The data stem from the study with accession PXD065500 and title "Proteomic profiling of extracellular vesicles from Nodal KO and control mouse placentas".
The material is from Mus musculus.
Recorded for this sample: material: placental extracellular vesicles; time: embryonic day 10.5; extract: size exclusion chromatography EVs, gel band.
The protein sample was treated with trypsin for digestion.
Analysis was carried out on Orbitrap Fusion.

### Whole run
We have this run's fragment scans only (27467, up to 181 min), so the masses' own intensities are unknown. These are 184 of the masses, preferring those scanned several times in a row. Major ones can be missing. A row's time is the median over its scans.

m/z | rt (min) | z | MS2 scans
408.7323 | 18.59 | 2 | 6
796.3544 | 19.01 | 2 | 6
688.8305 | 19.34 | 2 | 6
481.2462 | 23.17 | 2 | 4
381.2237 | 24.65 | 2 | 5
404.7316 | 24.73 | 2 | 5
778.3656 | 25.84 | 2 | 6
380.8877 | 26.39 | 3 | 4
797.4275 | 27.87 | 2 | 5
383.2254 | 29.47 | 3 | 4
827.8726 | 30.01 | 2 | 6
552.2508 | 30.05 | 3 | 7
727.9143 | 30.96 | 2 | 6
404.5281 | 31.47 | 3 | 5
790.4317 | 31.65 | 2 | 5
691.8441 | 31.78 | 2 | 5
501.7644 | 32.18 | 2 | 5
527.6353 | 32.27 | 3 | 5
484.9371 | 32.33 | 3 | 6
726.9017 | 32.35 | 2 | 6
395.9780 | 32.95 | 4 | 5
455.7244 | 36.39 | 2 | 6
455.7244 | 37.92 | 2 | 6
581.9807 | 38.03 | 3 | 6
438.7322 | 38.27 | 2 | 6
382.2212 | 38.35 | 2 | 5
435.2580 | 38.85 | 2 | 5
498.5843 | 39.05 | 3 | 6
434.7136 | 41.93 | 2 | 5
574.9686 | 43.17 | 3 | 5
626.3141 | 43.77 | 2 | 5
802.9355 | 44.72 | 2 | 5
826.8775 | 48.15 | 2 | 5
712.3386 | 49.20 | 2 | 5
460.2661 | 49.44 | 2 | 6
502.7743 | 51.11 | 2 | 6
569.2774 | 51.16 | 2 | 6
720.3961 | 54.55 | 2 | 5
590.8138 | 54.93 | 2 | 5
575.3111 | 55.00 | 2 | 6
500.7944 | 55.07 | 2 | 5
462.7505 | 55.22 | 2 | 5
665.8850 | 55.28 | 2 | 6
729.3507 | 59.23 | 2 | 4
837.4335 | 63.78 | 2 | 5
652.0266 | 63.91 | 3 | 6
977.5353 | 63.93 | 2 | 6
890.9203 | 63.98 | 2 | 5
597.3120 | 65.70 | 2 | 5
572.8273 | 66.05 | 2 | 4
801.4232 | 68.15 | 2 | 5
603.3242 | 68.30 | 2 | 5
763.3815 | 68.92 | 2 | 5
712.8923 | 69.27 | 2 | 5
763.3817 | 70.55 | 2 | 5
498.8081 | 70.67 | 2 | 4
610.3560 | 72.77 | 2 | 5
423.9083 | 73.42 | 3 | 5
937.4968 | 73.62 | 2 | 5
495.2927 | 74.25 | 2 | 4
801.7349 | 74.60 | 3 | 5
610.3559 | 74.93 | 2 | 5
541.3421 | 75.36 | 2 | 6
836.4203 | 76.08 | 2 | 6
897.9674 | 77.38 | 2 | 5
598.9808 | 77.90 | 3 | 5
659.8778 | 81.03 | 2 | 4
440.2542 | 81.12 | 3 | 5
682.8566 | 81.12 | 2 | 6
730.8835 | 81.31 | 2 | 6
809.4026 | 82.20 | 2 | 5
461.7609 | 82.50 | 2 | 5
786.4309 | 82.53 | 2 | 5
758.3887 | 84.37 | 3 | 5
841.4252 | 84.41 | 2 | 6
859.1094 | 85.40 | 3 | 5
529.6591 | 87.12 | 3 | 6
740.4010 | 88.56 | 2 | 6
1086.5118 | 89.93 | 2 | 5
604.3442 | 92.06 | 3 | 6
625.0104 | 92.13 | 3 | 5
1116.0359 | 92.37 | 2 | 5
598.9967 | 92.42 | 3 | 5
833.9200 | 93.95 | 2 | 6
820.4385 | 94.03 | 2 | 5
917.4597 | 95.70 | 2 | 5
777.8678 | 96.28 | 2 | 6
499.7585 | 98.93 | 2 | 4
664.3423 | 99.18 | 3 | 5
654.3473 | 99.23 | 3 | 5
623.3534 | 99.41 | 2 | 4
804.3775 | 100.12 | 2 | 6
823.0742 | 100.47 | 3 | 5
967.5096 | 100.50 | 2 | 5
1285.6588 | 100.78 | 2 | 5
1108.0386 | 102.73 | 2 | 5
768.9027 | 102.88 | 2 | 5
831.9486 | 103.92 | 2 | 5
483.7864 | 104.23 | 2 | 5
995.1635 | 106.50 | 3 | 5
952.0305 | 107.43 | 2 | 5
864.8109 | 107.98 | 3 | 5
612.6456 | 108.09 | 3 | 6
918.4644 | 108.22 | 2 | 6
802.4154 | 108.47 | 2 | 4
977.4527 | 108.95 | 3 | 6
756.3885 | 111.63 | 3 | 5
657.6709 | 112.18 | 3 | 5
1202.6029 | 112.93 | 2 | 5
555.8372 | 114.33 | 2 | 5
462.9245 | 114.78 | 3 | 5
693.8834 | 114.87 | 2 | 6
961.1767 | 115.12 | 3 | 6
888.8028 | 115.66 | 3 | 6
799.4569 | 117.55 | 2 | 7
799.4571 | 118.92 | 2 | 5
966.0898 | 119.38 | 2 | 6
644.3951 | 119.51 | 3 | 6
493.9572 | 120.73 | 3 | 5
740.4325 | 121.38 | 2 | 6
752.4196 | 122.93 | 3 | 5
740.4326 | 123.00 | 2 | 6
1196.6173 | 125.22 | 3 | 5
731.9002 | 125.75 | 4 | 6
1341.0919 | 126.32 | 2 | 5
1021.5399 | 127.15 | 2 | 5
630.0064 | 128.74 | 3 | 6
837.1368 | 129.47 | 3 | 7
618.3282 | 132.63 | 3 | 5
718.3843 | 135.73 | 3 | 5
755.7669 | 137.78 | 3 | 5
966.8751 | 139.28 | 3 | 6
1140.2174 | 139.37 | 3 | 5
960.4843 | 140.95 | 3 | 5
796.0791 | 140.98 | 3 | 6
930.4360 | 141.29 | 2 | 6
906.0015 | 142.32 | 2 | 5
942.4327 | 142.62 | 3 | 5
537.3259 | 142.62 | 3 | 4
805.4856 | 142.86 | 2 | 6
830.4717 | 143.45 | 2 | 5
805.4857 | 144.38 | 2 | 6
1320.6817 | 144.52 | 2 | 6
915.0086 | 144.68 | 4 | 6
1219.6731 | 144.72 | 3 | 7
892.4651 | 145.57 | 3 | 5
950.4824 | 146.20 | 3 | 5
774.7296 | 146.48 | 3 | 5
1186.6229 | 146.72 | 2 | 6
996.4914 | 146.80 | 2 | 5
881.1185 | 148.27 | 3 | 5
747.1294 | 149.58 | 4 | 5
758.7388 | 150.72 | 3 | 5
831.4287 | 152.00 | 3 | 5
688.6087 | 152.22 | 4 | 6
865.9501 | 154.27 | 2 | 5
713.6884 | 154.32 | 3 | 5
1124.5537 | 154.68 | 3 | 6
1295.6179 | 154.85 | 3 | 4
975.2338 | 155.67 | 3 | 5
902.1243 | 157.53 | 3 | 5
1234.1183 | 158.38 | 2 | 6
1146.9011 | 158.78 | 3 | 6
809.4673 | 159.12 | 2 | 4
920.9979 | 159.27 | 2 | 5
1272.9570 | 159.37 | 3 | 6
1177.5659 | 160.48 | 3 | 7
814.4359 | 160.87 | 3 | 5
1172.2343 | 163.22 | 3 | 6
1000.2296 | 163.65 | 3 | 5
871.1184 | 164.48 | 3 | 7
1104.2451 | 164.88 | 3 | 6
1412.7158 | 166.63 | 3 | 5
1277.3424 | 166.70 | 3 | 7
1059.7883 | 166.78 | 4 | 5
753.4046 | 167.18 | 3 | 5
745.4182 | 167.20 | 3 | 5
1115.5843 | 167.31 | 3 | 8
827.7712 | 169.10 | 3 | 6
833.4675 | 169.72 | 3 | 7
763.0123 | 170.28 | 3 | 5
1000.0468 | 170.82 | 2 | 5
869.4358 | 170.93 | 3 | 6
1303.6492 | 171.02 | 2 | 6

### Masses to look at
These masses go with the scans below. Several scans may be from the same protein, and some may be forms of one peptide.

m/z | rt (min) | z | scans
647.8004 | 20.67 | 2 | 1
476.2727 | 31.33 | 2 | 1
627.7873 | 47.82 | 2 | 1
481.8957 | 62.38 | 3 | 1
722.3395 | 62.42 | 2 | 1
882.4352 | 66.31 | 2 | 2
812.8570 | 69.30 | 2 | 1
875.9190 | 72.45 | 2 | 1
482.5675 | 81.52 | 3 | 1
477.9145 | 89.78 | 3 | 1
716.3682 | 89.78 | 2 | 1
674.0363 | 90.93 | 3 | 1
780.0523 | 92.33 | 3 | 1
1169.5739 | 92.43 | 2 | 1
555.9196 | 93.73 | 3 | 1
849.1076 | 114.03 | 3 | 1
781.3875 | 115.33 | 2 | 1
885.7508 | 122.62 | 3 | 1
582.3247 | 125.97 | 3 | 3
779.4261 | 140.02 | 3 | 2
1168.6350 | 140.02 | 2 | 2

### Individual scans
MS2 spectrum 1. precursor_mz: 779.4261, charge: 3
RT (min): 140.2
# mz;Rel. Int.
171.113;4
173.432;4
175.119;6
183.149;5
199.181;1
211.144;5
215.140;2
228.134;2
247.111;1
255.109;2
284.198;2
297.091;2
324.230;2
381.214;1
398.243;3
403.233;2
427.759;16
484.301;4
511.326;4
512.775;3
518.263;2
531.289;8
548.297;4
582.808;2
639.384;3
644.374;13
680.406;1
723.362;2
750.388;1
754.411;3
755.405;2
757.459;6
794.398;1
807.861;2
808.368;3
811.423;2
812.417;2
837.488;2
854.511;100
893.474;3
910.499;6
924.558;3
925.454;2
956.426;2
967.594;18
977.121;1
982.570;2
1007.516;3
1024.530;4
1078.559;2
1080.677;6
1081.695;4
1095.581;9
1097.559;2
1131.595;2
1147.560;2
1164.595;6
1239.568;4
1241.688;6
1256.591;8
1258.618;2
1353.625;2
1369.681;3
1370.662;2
Identified fragments:
mz,ion
175.119,y1
403.233,y3
531.289,y4
644.374,y5
757.459,y6
854.511,y7
427.759,y7++
967.594,y8
484.301,y8++
1080.677,y9
1241.688,y10
171.113,b2
284.198,b3
398.243,b4
511.326,b5
639.384,b6
754.411,b7
910.499,b9
1095.581,b11
1256.591,b12
1369.681,b13
837.488,y7-NH3
381.214,b4-NH3
794.398,b8-NH3
893.474,b9-NH3
1007.516,b10-NH3
1078.559,b11-NH3
1239.568,b12-NH3
183.149,internal LP-CO
211.144,internal LP
228.134,internal LN
324.230,internal ILP
680.406,internal PLLQID
755.405,b7 iso1
1081.695,y9 iso1
ID: AVLNLQDGVNAC[+58.0055]ILPLLQIDR
ID confidence: fairly confident, 90%
Other candidates: -

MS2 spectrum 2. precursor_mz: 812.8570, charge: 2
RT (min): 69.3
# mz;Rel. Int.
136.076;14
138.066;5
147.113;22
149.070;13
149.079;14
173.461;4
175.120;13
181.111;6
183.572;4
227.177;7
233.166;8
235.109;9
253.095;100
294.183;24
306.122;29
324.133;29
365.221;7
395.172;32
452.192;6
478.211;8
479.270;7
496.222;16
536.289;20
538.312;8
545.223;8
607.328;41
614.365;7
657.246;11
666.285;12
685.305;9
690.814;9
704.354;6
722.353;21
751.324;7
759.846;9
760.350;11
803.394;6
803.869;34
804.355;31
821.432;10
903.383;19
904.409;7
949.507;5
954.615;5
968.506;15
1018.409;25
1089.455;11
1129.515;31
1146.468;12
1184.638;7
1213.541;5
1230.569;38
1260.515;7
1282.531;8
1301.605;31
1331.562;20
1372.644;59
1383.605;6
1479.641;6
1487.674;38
Identified fragments:
mz,ion
147.113,y1
294.183,y2
365.221,y3
479.270,y4
536.289,y5
607.328,y6
722.353,y7
821.432,y8
968.506,y9
1129.515,y10
1230.569,y11
1301.605,y12
1372.644,y13
1487.674,y14
253.095,b2
324.133,b3
395.172,b4
496.222,b5
657.246,b6
903.383,b8
452.192,b8++
1018.409,b9
1089.455,b10
545.223,b10++
1146.468,b11
1260.515,b12
1331.562,b13
666.285,b13++
704.354,y7-H2O
1213.541,y11-NH3
306.122,b3-H2O
478.211,b5-H2O
803.869,parent-H2O++
804.355,parent-NH3++
ID: HDAATC[+58.0055]FVDAGNAFK
ID confidence: fairly confident, 90%
Other candidates: -

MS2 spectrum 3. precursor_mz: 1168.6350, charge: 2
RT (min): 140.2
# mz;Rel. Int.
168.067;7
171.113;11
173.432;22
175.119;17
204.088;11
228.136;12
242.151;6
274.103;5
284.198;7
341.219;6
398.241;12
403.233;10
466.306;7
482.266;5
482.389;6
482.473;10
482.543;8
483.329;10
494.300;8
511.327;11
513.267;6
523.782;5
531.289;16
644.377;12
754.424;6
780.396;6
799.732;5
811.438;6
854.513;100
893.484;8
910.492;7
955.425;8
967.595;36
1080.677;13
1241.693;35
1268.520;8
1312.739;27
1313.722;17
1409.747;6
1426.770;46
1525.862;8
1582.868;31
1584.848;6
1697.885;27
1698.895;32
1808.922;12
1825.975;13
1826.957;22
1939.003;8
The same neutral mass as scan 1, in a different charge state and at about the same time. The peaks in common include that scan's y1, y3, y4, y5, y7, y8, y9 and y10.
Identified fragments:
mz,ion
175.119,y1
403.233,y3
531.289,y4
644.377,y5
854.513,y7
967.595,y8
1080.677,y9
1241.693,y10
1312.739,y11
1426.770,y12
1525.862,y13
1582.868,y14
1697.885,y15
1825.975,y16
1939.003,y17
171.113,b2
284.198,b3
398.241,b4
511.327,b5
754.424,b7
811.438,b8
910.492,b9
513.267,y4-H2O
1409.747,y12-NH3
1808.922,y16-NH3
494.300,b5-NH3
893.484,b9-NH3
483.329,a5
228.136,internal LN
242.151,internal LQ
341.219,internal LNL
1313.722,y11 iso1
1698.895,y15 iso1
1826.957,y16 iso1
ID: AVLNLQDGVNAC[+58.0055]ILPLLQIDR
ID confidence: fairly confident, 90%
Other candidates: -

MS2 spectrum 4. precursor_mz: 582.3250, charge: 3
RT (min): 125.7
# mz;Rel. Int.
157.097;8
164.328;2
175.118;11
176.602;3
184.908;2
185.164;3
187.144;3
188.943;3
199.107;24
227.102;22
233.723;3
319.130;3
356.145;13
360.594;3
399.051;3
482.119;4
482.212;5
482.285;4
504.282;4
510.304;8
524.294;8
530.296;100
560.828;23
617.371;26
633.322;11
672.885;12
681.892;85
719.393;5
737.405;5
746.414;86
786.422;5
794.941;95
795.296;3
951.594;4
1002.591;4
Identified fragments:
mz,ion
175.118,y1
510.304,y8++
560.828,y9++
617.371,y10++
681.892,y11++
746.414,y12++
794.941,y13++
530.296,y13+++
157.097,b2
672.885,y11-H2O++
737.405,y12-H2O++
786.422,y13-NH3++
199.107,internal PE-CO
227.102,internal PE
356.145,internal PEE
ID: GVPEELTGLLEYLRR
ID confidence: confident, 99%
Other candidates: -

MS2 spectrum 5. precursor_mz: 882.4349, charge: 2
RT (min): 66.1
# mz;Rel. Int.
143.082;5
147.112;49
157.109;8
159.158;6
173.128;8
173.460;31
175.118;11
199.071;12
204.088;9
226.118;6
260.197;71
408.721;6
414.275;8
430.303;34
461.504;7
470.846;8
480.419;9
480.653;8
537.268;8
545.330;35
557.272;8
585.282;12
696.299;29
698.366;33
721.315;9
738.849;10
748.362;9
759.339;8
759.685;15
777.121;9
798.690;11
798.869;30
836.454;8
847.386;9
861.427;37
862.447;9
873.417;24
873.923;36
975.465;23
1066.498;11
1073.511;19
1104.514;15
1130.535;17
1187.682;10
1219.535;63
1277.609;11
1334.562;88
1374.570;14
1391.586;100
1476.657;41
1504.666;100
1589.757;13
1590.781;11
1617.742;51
Identified fragments:
mz,ion
147.112,y1
260.197,y2
430.303,y4
545.330,y5
1066.498,y9
585.282,b5
698.366,b6
861.427,b7
975.465,b8
1104.514,b9
1219.535,b10
1334.562,b11
1391.586,b12
696.299,b12++
1504.666,b13
1617.742,b14
1589.757,y14-H2O
1374.570,b12-NH3
1476.657,a13
873.417,parent-H2O++
873.923,parent-NH3++
1590.781,y14-H2O iso1
ID: RGPC[+58.0055]IIYNEDN[+0.9840]GIIK
ID confidence: fairly confident, 90%
Other candidates: -

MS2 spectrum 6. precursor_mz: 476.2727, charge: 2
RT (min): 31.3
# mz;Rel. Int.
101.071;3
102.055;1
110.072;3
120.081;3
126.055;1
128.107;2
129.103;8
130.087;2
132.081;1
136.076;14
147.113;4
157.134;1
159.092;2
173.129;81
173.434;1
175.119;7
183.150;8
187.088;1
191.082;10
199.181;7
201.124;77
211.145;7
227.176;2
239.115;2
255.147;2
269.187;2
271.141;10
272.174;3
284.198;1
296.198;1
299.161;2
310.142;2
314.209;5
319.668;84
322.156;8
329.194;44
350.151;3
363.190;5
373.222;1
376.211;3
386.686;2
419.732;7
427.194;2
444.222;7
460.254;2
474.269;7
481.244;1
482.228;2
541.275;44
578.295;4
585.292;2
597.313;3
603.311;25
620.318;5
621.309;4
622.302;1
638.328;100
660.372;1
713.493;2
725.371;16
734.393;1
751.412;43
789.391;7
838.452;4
Identified fragments:
mz,ion
175.119,y1
638.328,y5
319.668,y5++
751.412,y6
376.211,y6++
838.452,y7
419.732,y7++
201.124,b2
314.209,b3
620.318,y5-H2O
621.309,y5-NH3
734.393,y6-NH3
296.198,b3-H2O
173.129,a2
136.076,Y immonium
622.302,y5-NH3 iso1
ID: LSIYGRSR
ID confidence: fairly confident, 95%
Other candidates: -

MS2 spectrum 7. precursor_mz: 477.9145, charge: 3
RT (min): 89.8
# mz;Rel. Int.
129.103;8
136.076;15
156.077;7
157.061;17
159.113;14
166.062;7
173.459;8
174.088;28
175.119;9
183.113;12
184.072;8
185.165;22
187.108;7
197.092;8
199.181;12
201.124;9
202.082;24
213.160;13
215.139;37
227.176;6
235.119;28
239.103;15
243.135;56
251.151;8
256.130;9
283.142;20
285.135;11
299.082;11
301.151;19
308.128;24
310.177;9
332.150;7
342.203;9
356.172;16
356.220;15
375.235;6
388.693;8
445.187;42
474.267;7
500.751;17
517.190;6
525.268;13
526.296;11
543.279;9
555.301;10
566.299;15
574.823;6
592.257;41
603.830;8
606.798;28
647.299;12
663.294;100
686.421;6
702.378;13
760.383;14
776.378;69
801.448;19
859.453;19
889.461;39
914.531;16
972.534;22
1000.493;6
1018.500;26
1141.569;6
Identified fragments:
mz,ion
308.128,y2
445.187,y3
592.257,y4
663.294,y5
332.150,y5++
776.378,y6
388.693,y6++
889.461,y7
1018.500,y8
566.299,y9++
202.082,b2
301.151,b3
543.279,b5
129.103,y1-H2O
1000.493,y8-H2O
500.751,y8-H2O++
184.072,b2-H2O
283.142,b3-H2O
525.268,b5-H2O
174.088,a2
159.113,internal SV-CO
185.165,internal VL-CO
187.108,internal SV
199.181,internal II-CO
213.160,internal VL
215.139,internal LE-CO
227.176,internal II
243.135,internal LE
285.135,internal FH
299.082,internal HC[+58.0055]
342.203,internal VLE
356.172,internal AFH
356.220,internal LEI
517.190,internal AFHC[+58.0055]
ID: NSVLEIIAFHC[+58.0055]K
ID confidence: fairly confident, 90%
Other candidates: -

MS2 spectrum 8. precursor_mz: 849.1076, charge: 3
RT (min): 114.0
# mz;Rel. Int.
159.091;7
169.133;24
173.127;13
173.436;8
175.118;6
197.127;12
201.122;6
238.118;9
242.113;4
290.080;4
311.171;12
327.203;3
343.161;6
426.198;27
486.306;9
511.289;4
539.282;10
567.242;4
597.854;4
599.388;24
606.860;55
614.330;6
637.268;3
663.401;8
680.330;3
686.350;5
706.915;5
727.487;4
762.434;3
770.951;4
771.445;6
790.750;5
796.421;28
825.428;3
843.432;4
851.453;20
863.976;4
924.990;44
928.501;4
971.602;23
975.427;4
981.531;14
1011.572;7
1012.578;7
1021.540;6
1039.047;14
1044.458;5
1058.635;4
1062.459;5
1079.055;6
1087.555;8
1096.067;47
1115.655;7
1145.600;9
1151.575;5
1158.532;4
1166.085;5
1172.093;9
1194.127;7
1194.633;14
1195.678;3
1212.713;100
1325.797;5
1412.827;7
Identified fragments:
mz,ion
175.118,y1
599.388,y5
727.487,y6
971.602,y8
486.306,y8++
1058.635,y9
1115.655,y10
1212.713,y11
606.860,y11++
1325.797,y12
663.401,y12++
1412.827,y13
706.915,y13++
770.951,y14++
851.453,y15++
924.990,y16++
981.531,y17++
1039.047,y18++
1096.067,y19++
1145.600,y20++
1194.127,y21++
796.421,y21+++
825.428,y22+++
1195.678,y11-NH3
597.854,y11-H2O++
762.434,y14-NH3++
1087.555,y19-NH3++
238.118,b3-H2O
567.242,b6-NH3
680.330,b7-NH3
843.432,parent-NH3+++
169.133,internal PV-CO
173.127,internal SL-CO
197.127,internal PV
201.122,internal SL
242.113,internal PGS
290.080,internal C[+58.0055]Q
311.171,internal PVN
343.161,internal NDI
426.198,internal PVND
539.282,internal PVNDI
614.330,internal PGSPFK
686.350,internal PVNDIF
771.445,y14++ iso1
1194.633,y21++ iso1
ID: ASPVNDIFC[+58.0055]QSLPGSPFKPLTLR
ID confidence: fairly confident, 90%
Other candidates: -

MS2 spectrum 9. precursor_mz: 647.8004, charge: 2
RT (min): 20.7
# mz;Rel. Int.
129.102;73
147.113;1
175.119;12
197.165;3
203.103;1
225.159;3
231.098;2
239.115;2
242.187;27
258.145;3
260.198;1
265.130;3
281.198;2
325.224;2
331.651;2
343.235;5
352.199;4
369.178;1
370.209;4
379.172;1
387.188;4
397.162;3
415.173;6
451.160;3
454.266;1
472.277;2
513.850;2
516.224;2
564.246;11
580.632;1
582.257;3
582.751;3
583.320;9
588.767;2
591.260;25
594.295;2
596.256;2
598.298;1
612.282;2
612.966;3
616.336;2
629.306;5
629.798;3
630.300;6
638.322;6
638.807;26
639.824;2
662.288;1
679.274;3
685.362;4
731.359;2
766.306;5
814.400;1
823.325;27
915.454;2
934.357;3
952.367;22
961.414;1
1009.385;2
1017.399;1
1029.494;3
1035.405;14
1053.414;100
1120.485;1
Identified fragments:
mz,ion
175.119,y1
451.160,y3
564.246,y4
679.274,y5
766.306,y6
823.325,y7
952.367,y8
1053.414,y9
591.260,y10++
242.187,b2
343.235,b3
472.277,b4
616.336,b6
731.359,b7
1120.485,b10
934.357,y8-H2O
1035.405,y9-H2O
582.257,y10-H2O++
582.751,y10-NH3++
225.159,b2-NH3
325.224,b3-H2O
454.266,b4-H2O
203.103,internal TE-CO
231.098,internal TE
ID: LKTEGSDLC[+58.0055]DR
ID confidence: fairly confident, 90%
Other candidates: -

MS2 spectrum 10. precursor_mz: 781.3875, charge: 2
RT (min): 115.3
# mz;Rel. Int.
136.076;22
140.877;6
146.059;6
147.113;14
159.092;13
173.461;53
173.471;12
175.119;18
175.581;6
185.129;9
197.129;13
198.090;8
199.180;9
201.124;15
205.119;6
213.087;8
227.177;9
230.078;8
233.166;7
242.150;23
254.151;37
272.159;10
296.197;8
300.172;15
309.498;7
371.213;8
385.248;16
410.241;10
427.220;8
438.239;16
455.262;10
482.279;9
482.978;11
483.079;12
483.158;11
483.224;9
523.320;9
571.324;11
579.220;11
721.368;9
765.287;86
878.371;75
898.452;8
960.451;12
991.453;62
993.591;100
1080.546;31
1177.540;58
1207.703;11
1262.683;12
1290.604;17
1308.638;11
Identified fragments:
mz,ion
175.119,y1
579.220,y4
765.287,y6
878.371,y7
991.453,y8
1177.540,y9
1290.604,y10
272.159,b3
385.248,b4
571.324,b5
254.151,b3-H2O
199.180,internal IL-CO
201.124,internal SI
227.177,internal IL
300.172,internal LW
159.092,W immonium
ID: ASILWLIGENC[+58.0055]ER
ID confidence: fairly confident, 90%
Other candidates: -

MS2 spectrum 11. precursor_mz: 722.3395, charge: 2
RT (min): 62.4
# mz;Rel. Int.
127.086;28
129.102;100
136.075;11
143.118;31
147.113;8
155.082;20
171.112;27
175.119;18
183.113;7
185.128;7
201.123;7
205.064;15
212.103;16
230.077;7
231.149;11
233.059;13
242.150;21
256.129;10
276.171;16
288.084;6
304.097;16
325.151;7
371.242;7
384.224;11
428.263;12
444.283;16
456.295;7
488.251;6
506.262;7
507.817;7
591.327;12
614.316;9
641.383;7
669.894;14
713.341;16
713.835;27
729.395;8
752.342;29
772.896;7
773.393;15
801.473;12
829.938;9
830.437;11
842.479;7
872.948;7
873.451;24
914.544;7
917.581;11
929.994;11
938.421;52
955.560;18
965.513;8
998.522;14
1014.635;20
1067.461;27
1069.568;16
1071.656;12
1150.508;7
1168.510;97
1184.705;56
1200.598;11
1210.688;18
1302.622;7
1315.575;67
Identified fragments:
mz,ion
175.119,y1
371.242,y3
428.263,y4
591.327,y5
752.342,y6
938.421,y7
1067.461,y8
1168.510,y9
1315.575,y10
276.171,b2
506.262,b4
1150.508,y9-H2O
488.251,b4-H2O
713.341,parent-H2O++
713.835,parent-NH3++
136.075,Y immonium
ID: KFTEWC[+58.0055]YGPVR
ID confidence: fairly confident, 90%
Other candidates: -

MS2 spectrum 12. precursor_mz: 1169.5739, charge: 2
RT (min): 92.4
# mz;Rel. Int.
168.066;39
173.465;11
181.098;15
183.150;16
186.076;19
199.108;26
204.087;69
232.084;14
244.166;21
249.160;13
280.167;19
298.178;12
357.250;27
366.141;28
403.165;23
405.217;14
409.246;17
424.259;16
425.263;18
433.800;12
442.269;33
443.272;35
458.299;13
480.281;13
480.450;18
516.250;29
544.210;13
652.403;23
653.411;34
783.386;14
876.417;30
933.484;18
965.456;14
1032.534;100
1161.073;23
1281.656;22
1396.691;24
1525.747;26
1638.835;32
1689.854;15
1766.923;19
Identified fragments:
mz,ion
357.250,y3
458.299,y4
1281.656,y11
1396.691,y12
1525.747,y13
1638.835,y14
1766.923,y15
933.484,y16++
1032.534,y18++
1161.073,parent-NH3++
280.167,internal PTV-H2O
298.178,internal PTV
442.269,internal TVQL
ID: LC[+58.0055]PTVQLEDIC[+58.0055]NHQGLTPLK
ID confidence: fairly confident, 90%
Other candidates: -

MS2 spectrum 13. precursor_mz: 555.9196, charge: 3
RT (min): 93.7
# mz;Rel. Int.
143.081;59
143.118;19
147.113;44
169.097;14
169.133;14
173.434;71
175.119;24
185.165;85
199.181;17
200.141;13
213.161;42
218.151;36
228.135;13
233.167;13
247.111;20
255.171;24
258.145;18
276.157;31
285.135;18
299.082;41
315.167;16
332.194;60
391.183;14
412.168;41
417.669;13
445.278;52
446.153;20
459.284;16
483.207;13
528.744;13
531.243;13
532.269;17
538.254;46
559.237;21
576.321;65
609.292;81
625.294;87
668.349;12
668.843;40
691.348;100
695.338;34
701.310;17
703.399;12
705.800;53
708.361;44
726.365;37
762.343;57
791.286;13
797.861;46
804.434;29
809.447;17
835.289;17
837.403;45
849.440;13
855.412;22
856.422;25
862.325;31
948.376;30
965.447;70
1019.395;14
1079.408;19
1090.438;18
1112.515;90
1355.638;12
Identified fragments:
mz,ion
147.113,y1
218.151,y2
332.194,y3
445.278,y4
576.321,y5
691.348,y6
804.434,y7
965.447,y8
1112.515,y9
625.294,y10++
705.800,y11++
762.343,y12++
797.861,y13++
143.081,b2
701.310,b6
862.325,b7
1090.438,b9
200.141,y2-H2O
315.167,y3-NH3
228.135,internal LN
285.135,internal HF
299.082,internal C[+58.0055]H
412.168,internal LC[+58.0055]H
446.153,internal C[+58.0055]HF
483.207,internal ALC[+58.0055]H
559.237,internal LC[+58.0055]HF
ID: AALC[+58.0055]HFC[+58.0055]IDMLNAK
ID confidence: fairly confident, 90%
Other candidates: -
Apparently also in the isolation window: VLVGANFEEVAFDEK (3+), giving b2 213.161, y2 276.157, y3 391.183, y4 538.254, y5 609.292, y6 708.361, y7 837.403

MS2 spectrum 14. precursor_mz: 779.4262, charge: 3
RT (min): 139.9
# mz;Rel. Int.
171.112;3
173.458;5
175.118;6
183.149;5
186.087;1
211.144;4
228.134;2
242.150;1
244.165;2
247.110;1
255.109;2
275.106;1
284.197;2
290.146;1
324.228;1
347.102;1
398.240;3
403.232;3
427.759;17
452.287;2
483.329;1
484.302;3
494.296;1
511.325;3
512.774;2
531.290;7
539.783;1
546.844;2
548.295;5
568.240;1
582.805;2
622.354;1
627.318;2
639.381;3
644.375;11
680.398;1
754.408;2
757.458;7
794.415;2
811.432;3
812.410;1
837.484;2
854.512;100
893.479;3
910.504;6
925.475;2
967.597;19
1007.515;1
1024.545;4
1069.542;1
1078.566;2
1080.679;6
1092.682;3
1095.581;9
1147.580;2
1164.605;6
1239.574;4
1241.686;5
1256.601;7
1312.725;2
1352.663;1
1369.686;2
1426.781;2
Same precursor as scan 1 and at about the same time. Shared peaks include scan 1's y5, y6, y7, y7++, y8, y8++, y9 and y10.
Identified fragments:
mz,ion
175.118,y1
290.146,y2
403.232,y3
531.290,y4
644.375,y5
757.458,y6
854.512,y7
427.759,y7++
967.597,y8
484.302,y8++
1080.679,y9
1241.686,y10
1312.725,y11
1426.781,y12
171.112,b2
284.197,b3
398.240,b4
511.325,b5
639.381,b6
754.408,b7
811.432,b8
910.504,b9
1024.545,b10
1095.581,b11
1256.601,b12
1369.686,b13
837.484,y7-NH3
494.296,b5-NH3
622.354,b6-NH3
794.415,b8-NH3
893.479,b9-NH3
1007.515,b10-NH3
1078.566,b11-NH3
1239.574,b12-NH3
1352.663,b13-NH3
483.329,a5
183.149,internal LP-CO
186.087,internal NA
211.144,internal LP
228.134,internal LN
242.150,internal LQ
247.110,internal C[+58.0055]I-CO
275.106,internal C[+58.0055]I
324.228,internal ILP
347.102,internal NAC[+58.0055]
452.287,internal PLLQ
680.398,internal PLLQID
ID: AVLNLQDGVNAC[+58.0055]ILPLLQIDR
ID confidence: fairly confident, 90%
Other candidates: -

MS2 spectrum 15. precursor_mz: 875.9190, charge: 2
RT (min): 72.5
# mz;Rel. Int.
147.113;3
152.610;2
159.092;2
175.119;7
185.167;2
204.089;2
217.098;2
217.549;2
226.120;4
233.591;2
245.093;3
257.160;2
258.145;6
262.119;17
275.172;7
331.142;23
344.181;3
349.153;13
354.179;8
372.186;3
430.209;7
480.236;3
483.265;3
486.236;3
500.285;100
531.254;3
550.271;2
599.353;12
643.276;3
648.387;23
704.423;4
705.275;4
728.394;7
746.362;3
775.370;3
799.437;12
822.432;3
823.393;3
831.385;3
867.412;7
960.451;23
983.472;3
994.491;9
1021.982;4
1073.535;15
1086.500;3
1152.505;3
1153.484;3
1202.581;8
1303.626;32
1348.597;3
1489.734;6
Identified fragments:
mz,ion
147.113,y1
275.172,y2
500.285,y4
599.353,y5
728.394,y6
799.437,y7
960.451,y8
1073.535,y9
1202.581,y10
1303.626,y11
1489.734,y13
262.119,b2
349.153,b3
1152.505,b10
1348.597,b12
257.160,y2-H2O
258.145,y2-NH3
483.265,y4-NH3
245.093,b2-NH3
331.142,b3-H2O
430.209,b4-H2O
531.254,b5-H2O
867.412,parent-NH3++
226.120,internal PQ
344.181,internal TEL
354.179,internal PQQ
ID: FNSVTELC[+58.0055]AEVPQQK
ID confidence: fairly confident, 90%
Other candidates: -

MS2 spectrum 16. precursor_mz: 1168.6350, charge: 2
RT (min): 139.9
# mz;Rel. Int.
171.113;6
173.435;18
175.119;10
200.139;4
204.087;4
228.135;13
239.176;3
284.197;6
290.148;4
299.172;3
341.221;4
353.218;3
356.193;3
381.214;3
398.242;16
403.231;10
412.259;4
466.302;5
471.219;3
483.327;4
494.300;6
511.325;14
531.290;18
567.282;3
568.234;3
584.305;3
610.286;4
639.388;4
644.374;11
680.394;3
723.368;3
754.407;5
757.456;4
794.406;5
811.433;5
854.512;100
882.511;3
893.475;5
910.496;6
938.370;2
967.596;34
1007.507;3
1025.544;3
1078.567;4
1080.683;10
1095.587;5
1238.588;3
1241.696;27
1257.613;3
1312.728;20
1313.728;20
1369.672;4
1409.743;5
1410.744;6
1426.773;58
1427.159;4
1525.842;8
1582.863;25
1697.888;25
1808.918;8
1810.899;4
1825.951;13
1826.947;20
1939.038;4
The same precursor as scan 3 and at about the same time. Shared peaks include scan 3's y10, y11, y12, y13, y14, y15, y16 and y17.
Identified fragments:
mz,ion
175.119,y1
290.148,y2
403.231,y3
531.290,y4
644.374,y5
757.456,y6
854.512,y7
967.596,y8
1080.683,y9
1241.696,y10
1312.728,y11
1426.773,y12
1525.842,y13
1582.863,y14
1697.888,y15
1825.951,y16
1939.038,y17
171.113,b2
284.197,b3
398.242,b4
511.325,b5
639.388,b6
754.407,b7
811.433,b8
910.496,b9
1095.587,b11
1369.672,b13
1409.743,y12-NH3
1808.918,y16-NH3
381.214,b4-NH3
494.300,b5-NH3
794.406,b8-NH3
893.475,b9-NH3
1238.588,b12-H2O
483.327,a5
882.511,a9
200.139,internal LN-CO
228.135,internal LN
341.221,internal LNL
356.193,internal NLQ
471.219,internal NLQD
680.394,internal PLLQID
1313.728,y11 iso1
1410.744,y12-NH3 iso1
1826.947,y16 iso1
ID: AVLNLQDGVNAC[+58.0055]ILPLLQIDR
ID confidence: fairly confident, 90%
Other candidates: -

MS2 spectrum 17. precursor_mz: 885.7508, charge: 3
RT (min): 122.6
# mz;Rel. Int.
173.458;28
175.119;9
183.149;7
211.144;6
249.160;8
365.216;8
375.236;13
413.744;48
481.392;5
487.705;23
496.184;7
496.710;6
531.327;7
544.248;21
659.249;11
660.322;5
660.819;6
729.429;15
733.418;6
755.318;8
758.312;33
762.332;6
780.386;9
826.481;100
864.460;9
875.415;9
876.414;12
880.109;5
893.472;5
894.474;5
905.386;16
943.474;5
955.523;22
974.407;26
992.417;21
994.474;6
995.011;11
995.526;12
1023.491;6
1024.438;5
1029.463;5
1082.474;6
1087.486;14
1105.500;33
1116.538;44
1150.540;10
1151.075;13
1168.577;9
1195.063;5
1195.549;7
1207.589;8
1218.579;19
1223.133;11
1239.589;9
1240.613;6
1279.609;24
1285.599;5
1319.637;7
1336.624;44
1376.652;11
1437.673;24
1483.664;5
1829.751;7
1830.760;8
Identified fragments:
mz,ion
175.119,y1
375.236,y3
531.327,y5
729.429,y7
365.216,y7++
826.481,y8
413.744,y8++
955.523,y9
1116.538,y10
1279.609,y11
1336.624,y12
1437.673,y13
496.184,b5
659.249,b6
758.312,b7
905.386,b8
992.417,b9
496.710,b9++
1105.500,b10
1218.579,b11
1319.637,b12
660.322,b12++
1376.652,b13
974.407,b9-H2O
487.705,b9-H2O++
1087.486,b10-H2O
544.248,b10-H2O++
1082.474,b20-H2O++
660.819,b12++ iso1
ID: HGGEDYVFSLLTGYC[+58.0055]EPPTGVSLR
ID confidence: fairly confident, 90%
Other candidates: -

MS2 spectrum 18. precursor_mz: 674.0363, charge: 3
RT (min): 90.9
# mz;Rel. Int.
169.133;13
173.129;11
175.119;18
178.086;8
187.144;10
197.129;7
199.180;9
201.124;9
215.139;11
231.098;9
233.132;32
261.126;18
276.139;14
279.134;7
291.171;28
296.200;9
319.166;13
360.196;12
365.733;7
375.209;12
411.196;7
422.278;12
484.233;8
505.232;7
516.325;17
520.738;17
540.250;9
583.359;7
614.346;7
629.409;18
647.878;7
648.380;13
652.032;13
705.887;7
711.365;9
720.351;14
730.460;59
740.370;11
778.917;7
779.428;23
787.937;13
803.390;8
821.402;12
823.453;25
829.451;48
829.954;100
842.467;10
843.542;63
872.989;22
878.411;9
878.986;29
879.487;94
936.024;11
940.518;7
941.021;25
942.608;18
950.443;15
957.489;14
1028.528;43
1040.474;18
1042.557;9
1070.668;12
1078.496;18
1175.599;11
Identified fragments:
mz,ion
175.119,y1
516.325,y4
629.409,y5
730.460,y6
365.733,y6++
843.542,y7
422.278,y7++
942.608,y8
1070.668,y9
787.937,y13++
823.453,y14++
872.989,y15++
276.139,b2
375.209,b3
720.351,b6
821.402,b7
411.196,b7++
950.443,b8
1078.496,b9
778.917,y13-H2O++
779.428,y13-NH3++
803.390,b7-H2O
ID: M[+15.9949]KVAC[+58.0055]ITEQVLTLVNKR
ID confidence: fairly confident, 90%
Other candidates: -

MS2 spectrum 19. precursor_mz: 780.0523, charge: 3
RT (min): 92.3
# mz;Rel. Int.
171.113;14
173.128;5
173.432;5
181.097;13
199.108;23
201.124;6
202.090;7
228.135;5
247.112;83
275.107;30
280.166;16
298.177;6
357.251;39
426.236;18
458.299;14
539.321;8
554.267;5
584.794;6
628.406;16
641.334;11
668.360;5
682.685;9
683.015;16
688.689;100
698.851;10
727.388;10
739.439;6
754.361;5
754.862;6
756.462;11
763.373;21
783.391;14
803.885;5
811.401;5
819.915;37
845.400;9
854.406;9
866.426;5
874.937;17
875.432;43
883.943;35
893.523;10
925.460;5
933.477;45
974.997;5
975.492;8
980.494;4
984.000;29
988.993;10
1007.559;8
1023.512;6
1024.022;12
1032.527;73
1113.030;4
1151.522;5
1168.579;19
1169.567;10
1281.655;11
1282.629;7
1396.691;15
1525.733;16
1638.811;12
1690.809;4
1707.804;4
The same neutral mass as scan 12, in a different charge state and at about the same time. Shared peaks include scan 12's y3, y4, y11, y12, y13, y14, y16++ and y18++.
Identified fragments:
mz,ion
357.251,y3
458.299,y4
628.406,y6
756.462,y7
893.523,y8
1007.559,y9
1168.579,y10
584.794,y10++
1281.655,y11
641.334,y11++
1396.691,y12
698.851,y12++
1525.733,y13
763.373,y13++
1638.811,y14
819.915,y14++
883.943,y15++
933.477,y16++
984.000,y17++
1032.527,y18++
688.689,y18+++
1113.030,y19++
275.107,b2
739.439,y7-NH3
754.361,y13-H2O++
754.862,y13-NH3++
811.401,y14-NH3++
874.937,y15-H2O++
875.432,y15-NH3++
974.997,y17-H2O++
975.492,y17-NH3++
1024.022,y18-NH3++
554.267,b5-H2O
247.112,a2
1169.567,parent++
171.113,internal GL
173.128,internal TV-CO
181.097,internal PT-H2O
199.108,internal PT
201.124,internal TV
228.135,internal VQ
280.166,internal PTV-H2O
298.177,internal PTV
426.236,internal PTVQ
539.321,internal PTVQL
668.360,internal PTVQLE
ID: LC[+58.0055]PTVQLEDIC[+58.0055]NHQGLTPLK
ID confidence: fairly confident, 90%
Other candidates: -

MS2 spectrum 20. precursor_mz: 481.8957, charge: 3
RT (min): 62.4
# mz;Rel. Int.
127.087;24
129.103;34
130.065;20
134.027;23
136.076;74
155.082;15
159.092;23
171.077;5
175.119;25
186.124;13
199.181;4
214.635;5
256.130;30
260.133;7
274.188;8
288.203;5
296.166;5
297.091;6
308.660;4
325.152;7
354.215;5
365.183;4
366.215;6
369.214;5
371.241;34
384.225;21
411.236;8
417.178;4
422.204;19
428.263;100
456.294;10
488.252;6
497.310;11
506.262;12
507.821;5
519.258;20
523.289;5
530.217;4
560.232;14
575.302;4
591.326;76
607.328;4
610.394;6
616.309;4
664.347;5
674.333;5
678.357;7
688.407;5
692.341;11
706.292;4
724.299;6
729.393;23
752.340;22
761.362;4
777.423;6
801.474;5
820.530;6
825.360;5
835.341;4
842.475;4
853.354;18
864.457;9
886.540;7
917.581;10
The same neutral mass as scan 11, in a different charge state and at about the same time. Shared peaks include scan 11's b4, y1, y3, y4, y5 and y6.
Identified fragments:
mz,ion
175.119,y1
274.188,y2
371.241,y3
186.124,y3++
428.263,y4
214.635,y4++
591.326,y5
296.166,y5++
752.340,y6
506.262,b4
692.341,b5
853.354,b6
354.215,y3-NH3
411.236,y4-NH3
488.252,b4-H2O
674.333,b5-H2O
835.341,b6-H2O
664.347,a5
825.360,a6
127.087,internal GP-CO
155.082,internal GP
417.178,internal TEW
136.076,Y immonium
159.092,W immonium
ID: KFTEWC[+58.0055]YGPVR
ID confidence: fairly confident, 90%
Other candidates: -

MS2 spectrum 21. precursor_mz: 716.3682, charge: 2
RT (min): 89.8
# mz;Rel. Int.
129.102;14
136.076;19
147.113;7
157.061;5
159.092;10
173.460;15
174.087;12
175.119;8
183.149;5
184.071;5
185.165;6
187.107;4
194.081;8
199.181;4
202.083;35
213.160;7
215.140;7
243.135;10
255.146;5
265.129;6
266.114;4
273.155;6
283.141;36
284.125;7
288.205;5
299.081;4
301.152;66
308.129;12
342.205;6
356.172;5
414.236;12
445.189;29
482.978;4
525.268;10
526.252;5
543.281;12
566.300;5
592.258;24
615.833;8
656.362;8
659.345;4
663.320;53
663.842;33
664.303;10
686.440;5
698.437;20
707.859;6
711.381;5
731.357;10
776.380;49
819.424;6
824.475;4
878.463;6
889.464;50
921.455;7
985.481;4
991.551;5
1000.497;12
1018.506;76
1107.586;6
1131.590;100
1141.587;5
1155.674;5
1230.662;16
The same neutral mass as scan 7, at another charge and at about the same time. Recurring here: scan 7's b5, y2, y3, y4, y6, y7, y8 and y9++.
Identified fragments:
mz,ion
147.113,y1
308.129,y2
445.189,y3
592.258,y4
776.380,y6
889.464,y7
1018.506,y8
1131.590,y9
566.300,y9++
1230.662,y10
615.833,y10++
659.345,y11++
202.083,b2
301.152,b3
414.236,b4
543.281,b5
656.362,b6
129.102,y1-H2O
1000.497,y8-H2O
184.071,b2-H2O
283.141,b3-H2O
284.125,b3-NH3
525.268,b5-H2O
526.252,b5-NH3
1107.586,b10-NH3
174.087,a2
273.155,a3
707.859,parent-NH3++
185.165,internal VL-CO
187.107,internal SV
213.160,internal VL
215.140,internal LE-CO
243.135,internal LE
299.081,internal HC[+58.0055]
342.205,internal VLE
356.172,internal AFH
ID: NSVLEIIAFHC[+58.0055]K
ID confidence: fairly confident, 90%
Other candidates: -

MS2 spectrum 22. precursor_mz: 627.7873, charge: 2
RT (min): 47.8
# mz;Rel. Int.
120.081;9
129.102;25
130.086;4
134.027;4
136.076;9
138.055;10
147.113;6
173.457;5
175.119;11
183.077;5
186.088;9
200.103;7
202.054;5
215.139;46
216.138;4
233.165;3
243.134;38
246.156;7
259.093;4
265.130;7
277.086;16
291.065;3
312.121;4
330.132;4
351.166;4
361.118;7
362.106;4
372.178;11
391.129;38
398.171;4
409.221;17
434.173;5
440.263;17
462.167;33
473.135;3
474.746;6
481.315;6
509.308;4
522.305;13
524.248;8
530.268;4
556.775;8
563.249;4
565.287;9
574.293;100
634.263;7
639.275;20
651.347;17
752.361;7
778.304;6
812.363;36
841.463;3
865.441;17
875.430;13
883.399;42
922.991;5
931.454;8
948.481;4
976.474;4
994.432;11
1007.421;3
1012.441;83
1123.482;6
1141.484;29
Identified fragments:
mz,ion
175.119,y1
246.156,y2
409.221,y3
522.305,y4
651.347,y5
812.363,y6
883.399,y7
1012.441,y8
1141.484,y9
243.134,b2
372.178,b3
398.171,y6-NH3++
994.432,y8-H2O
1123.482,y9-H2O
215.139,a2
259.093,internal EE
291.065,internal C[+58.0055]E
312.121,internal EEA-H2O
330.132,internal EEA
362.106,internal EAC[+58.0055]
136.076,Y immonium
216.138,a2 iso1
ID: IEEAC[+58.0055]EIYAR
ID confidence: fairly confident, 90%
Other candidates: -

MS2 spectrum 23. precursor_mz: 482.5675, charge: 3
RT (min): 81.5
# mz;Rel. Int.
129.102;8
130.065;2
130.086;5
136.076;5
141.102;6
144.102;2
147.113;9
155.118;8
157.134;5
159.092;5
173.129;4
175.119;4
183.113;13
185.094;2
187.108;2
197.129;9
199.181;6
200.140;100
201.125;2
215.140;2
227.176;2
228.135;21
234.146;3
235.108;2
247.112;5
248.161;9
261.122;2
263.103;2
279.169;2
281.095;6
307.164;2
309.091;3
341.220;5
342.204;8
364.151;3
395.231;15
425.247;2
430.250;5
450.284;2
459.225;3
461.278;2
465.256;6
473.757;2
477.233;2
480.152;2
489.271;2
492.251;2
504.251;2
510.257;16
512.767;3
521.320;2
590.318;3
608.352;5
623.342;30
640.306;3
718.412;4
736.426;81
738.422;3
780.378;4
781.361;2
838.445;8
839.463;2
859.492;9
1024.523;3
Identified fragments:
mz,ion
147.113,y1
450.284,y3
521.320,y4
608.352,y5
838.445,y7
1024.523,y8
512.767,y8++
309.091,b2
129.102,y1-H2O
130.086,y1-NH3
504.251,y8-NH3++
281.095,a2
159.092,W immonium
ID: FC[+58.0055]IWTESAFRK
ID confidence: fairly confident, 90%
Other candidates: -

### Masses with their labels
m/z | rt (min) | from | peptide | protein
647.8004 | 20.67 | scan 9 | LKTEGSDLC[+58.0055]DR | Rpn1
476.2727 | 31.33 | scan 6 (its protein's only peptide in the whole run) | LSIYGRSR | Ampd2 (rests on one peptide)
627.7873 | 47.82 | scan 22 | IEEAC[+58.0055]EIYAR | Napa
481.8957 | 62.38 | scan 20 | KFTEWC[+58.0055]YGPVR | Trpv2
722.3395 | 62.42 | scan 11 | KFTEWC[+58.0055]YGPVR | Trpv2
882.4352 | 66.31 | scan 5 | RGPC[+58.0055]IIYNEDN[+0.9840]GIIK | Rpl4
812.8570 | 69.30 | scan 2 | HDAATC[+58.0055]FVDAGNAFK | Napa
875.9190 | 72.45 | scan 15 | FNSVTELC[+58.0055]AEVPQQK | Galnt4
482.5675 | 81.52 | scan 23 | FC[+58.0055]IWTESAFRK | Rpl4
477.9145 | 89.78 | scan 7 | NSVLEIIAFHC[+58.0055]K | Trpv2
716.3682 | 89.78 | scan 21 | NSVLEIIAFHC[+58.0055]K | Trpv2
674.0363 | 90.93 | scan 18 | M[+15.9949]KVAC[+58.0055]ITEQVLTLVNKR | Rpn1
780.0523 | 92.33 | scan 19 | LC[+58.0055]PTVQLEDIC[+58.0055]NHQGLTPLK | Trpv2
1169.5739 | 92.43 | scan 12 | LC[+58.0055]PTVQLEDIC[+58.0055]NHQGLTPLK | Trpv2
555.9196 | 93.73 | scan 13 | AALC[+58.0055]HFC[+58.0055]IDMLNAK | Napa
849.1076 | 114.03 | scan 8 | ASPVNDIFC[+58.0055]QSLPGSPFKPLTLR | Erlec1
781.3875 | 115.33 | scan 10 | ASILWLIGENC[+58.0055]ER | Ap3b1
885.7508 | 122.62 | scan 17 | HGGEDYVFSLLTGYC[+58.0055]EPPTGVSLR | Cyc1
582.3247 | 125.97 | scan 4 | GVPEELTGLLEYLRR | Trpv2
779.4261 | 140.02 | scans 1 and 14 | AVLNLQDGVNAC[+58.0055]ILPLLQIDR | Trpv2
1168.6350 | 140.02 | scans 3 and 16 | AVLNLQDGVNAC[+58.0055]ILPLLQIDR | Trpv2

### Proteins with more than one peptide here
- Scans 1, 3, 4, 7, 11, 12, 14, 16, 19, 20 and 21: 5 peptides of Transient receptor potential cation channel subfamily V member 2 (Trpv2, Q9WTR1). These scans cover residues 82-96, 119-139, 276-295, 324-334 and 349-360 of its 756 residues.
- Scans 2, 13 and 22: 3 peptides of Alpha-soluble NSF attachment protein (Napa, Q9DB05). These scans cover residues 38-47, 79-93 and 209-222 of its 295 residues.
- Scans 5 and 23: 2 peptides of Large ribosomal subunit protein uL4 (Rpl4, Q9D8E6). These scans cover residues 205-219 and 249-259 of its 419 residues.
- Scans 9 and 18: 2 peptides of Dolichyl-diphosphooligosaccharide--protein glycosyltransferase subunit 1 (Rpn1, Q91YQ5). These scans cover residues 474-490 and 538-548 of its 608 residues.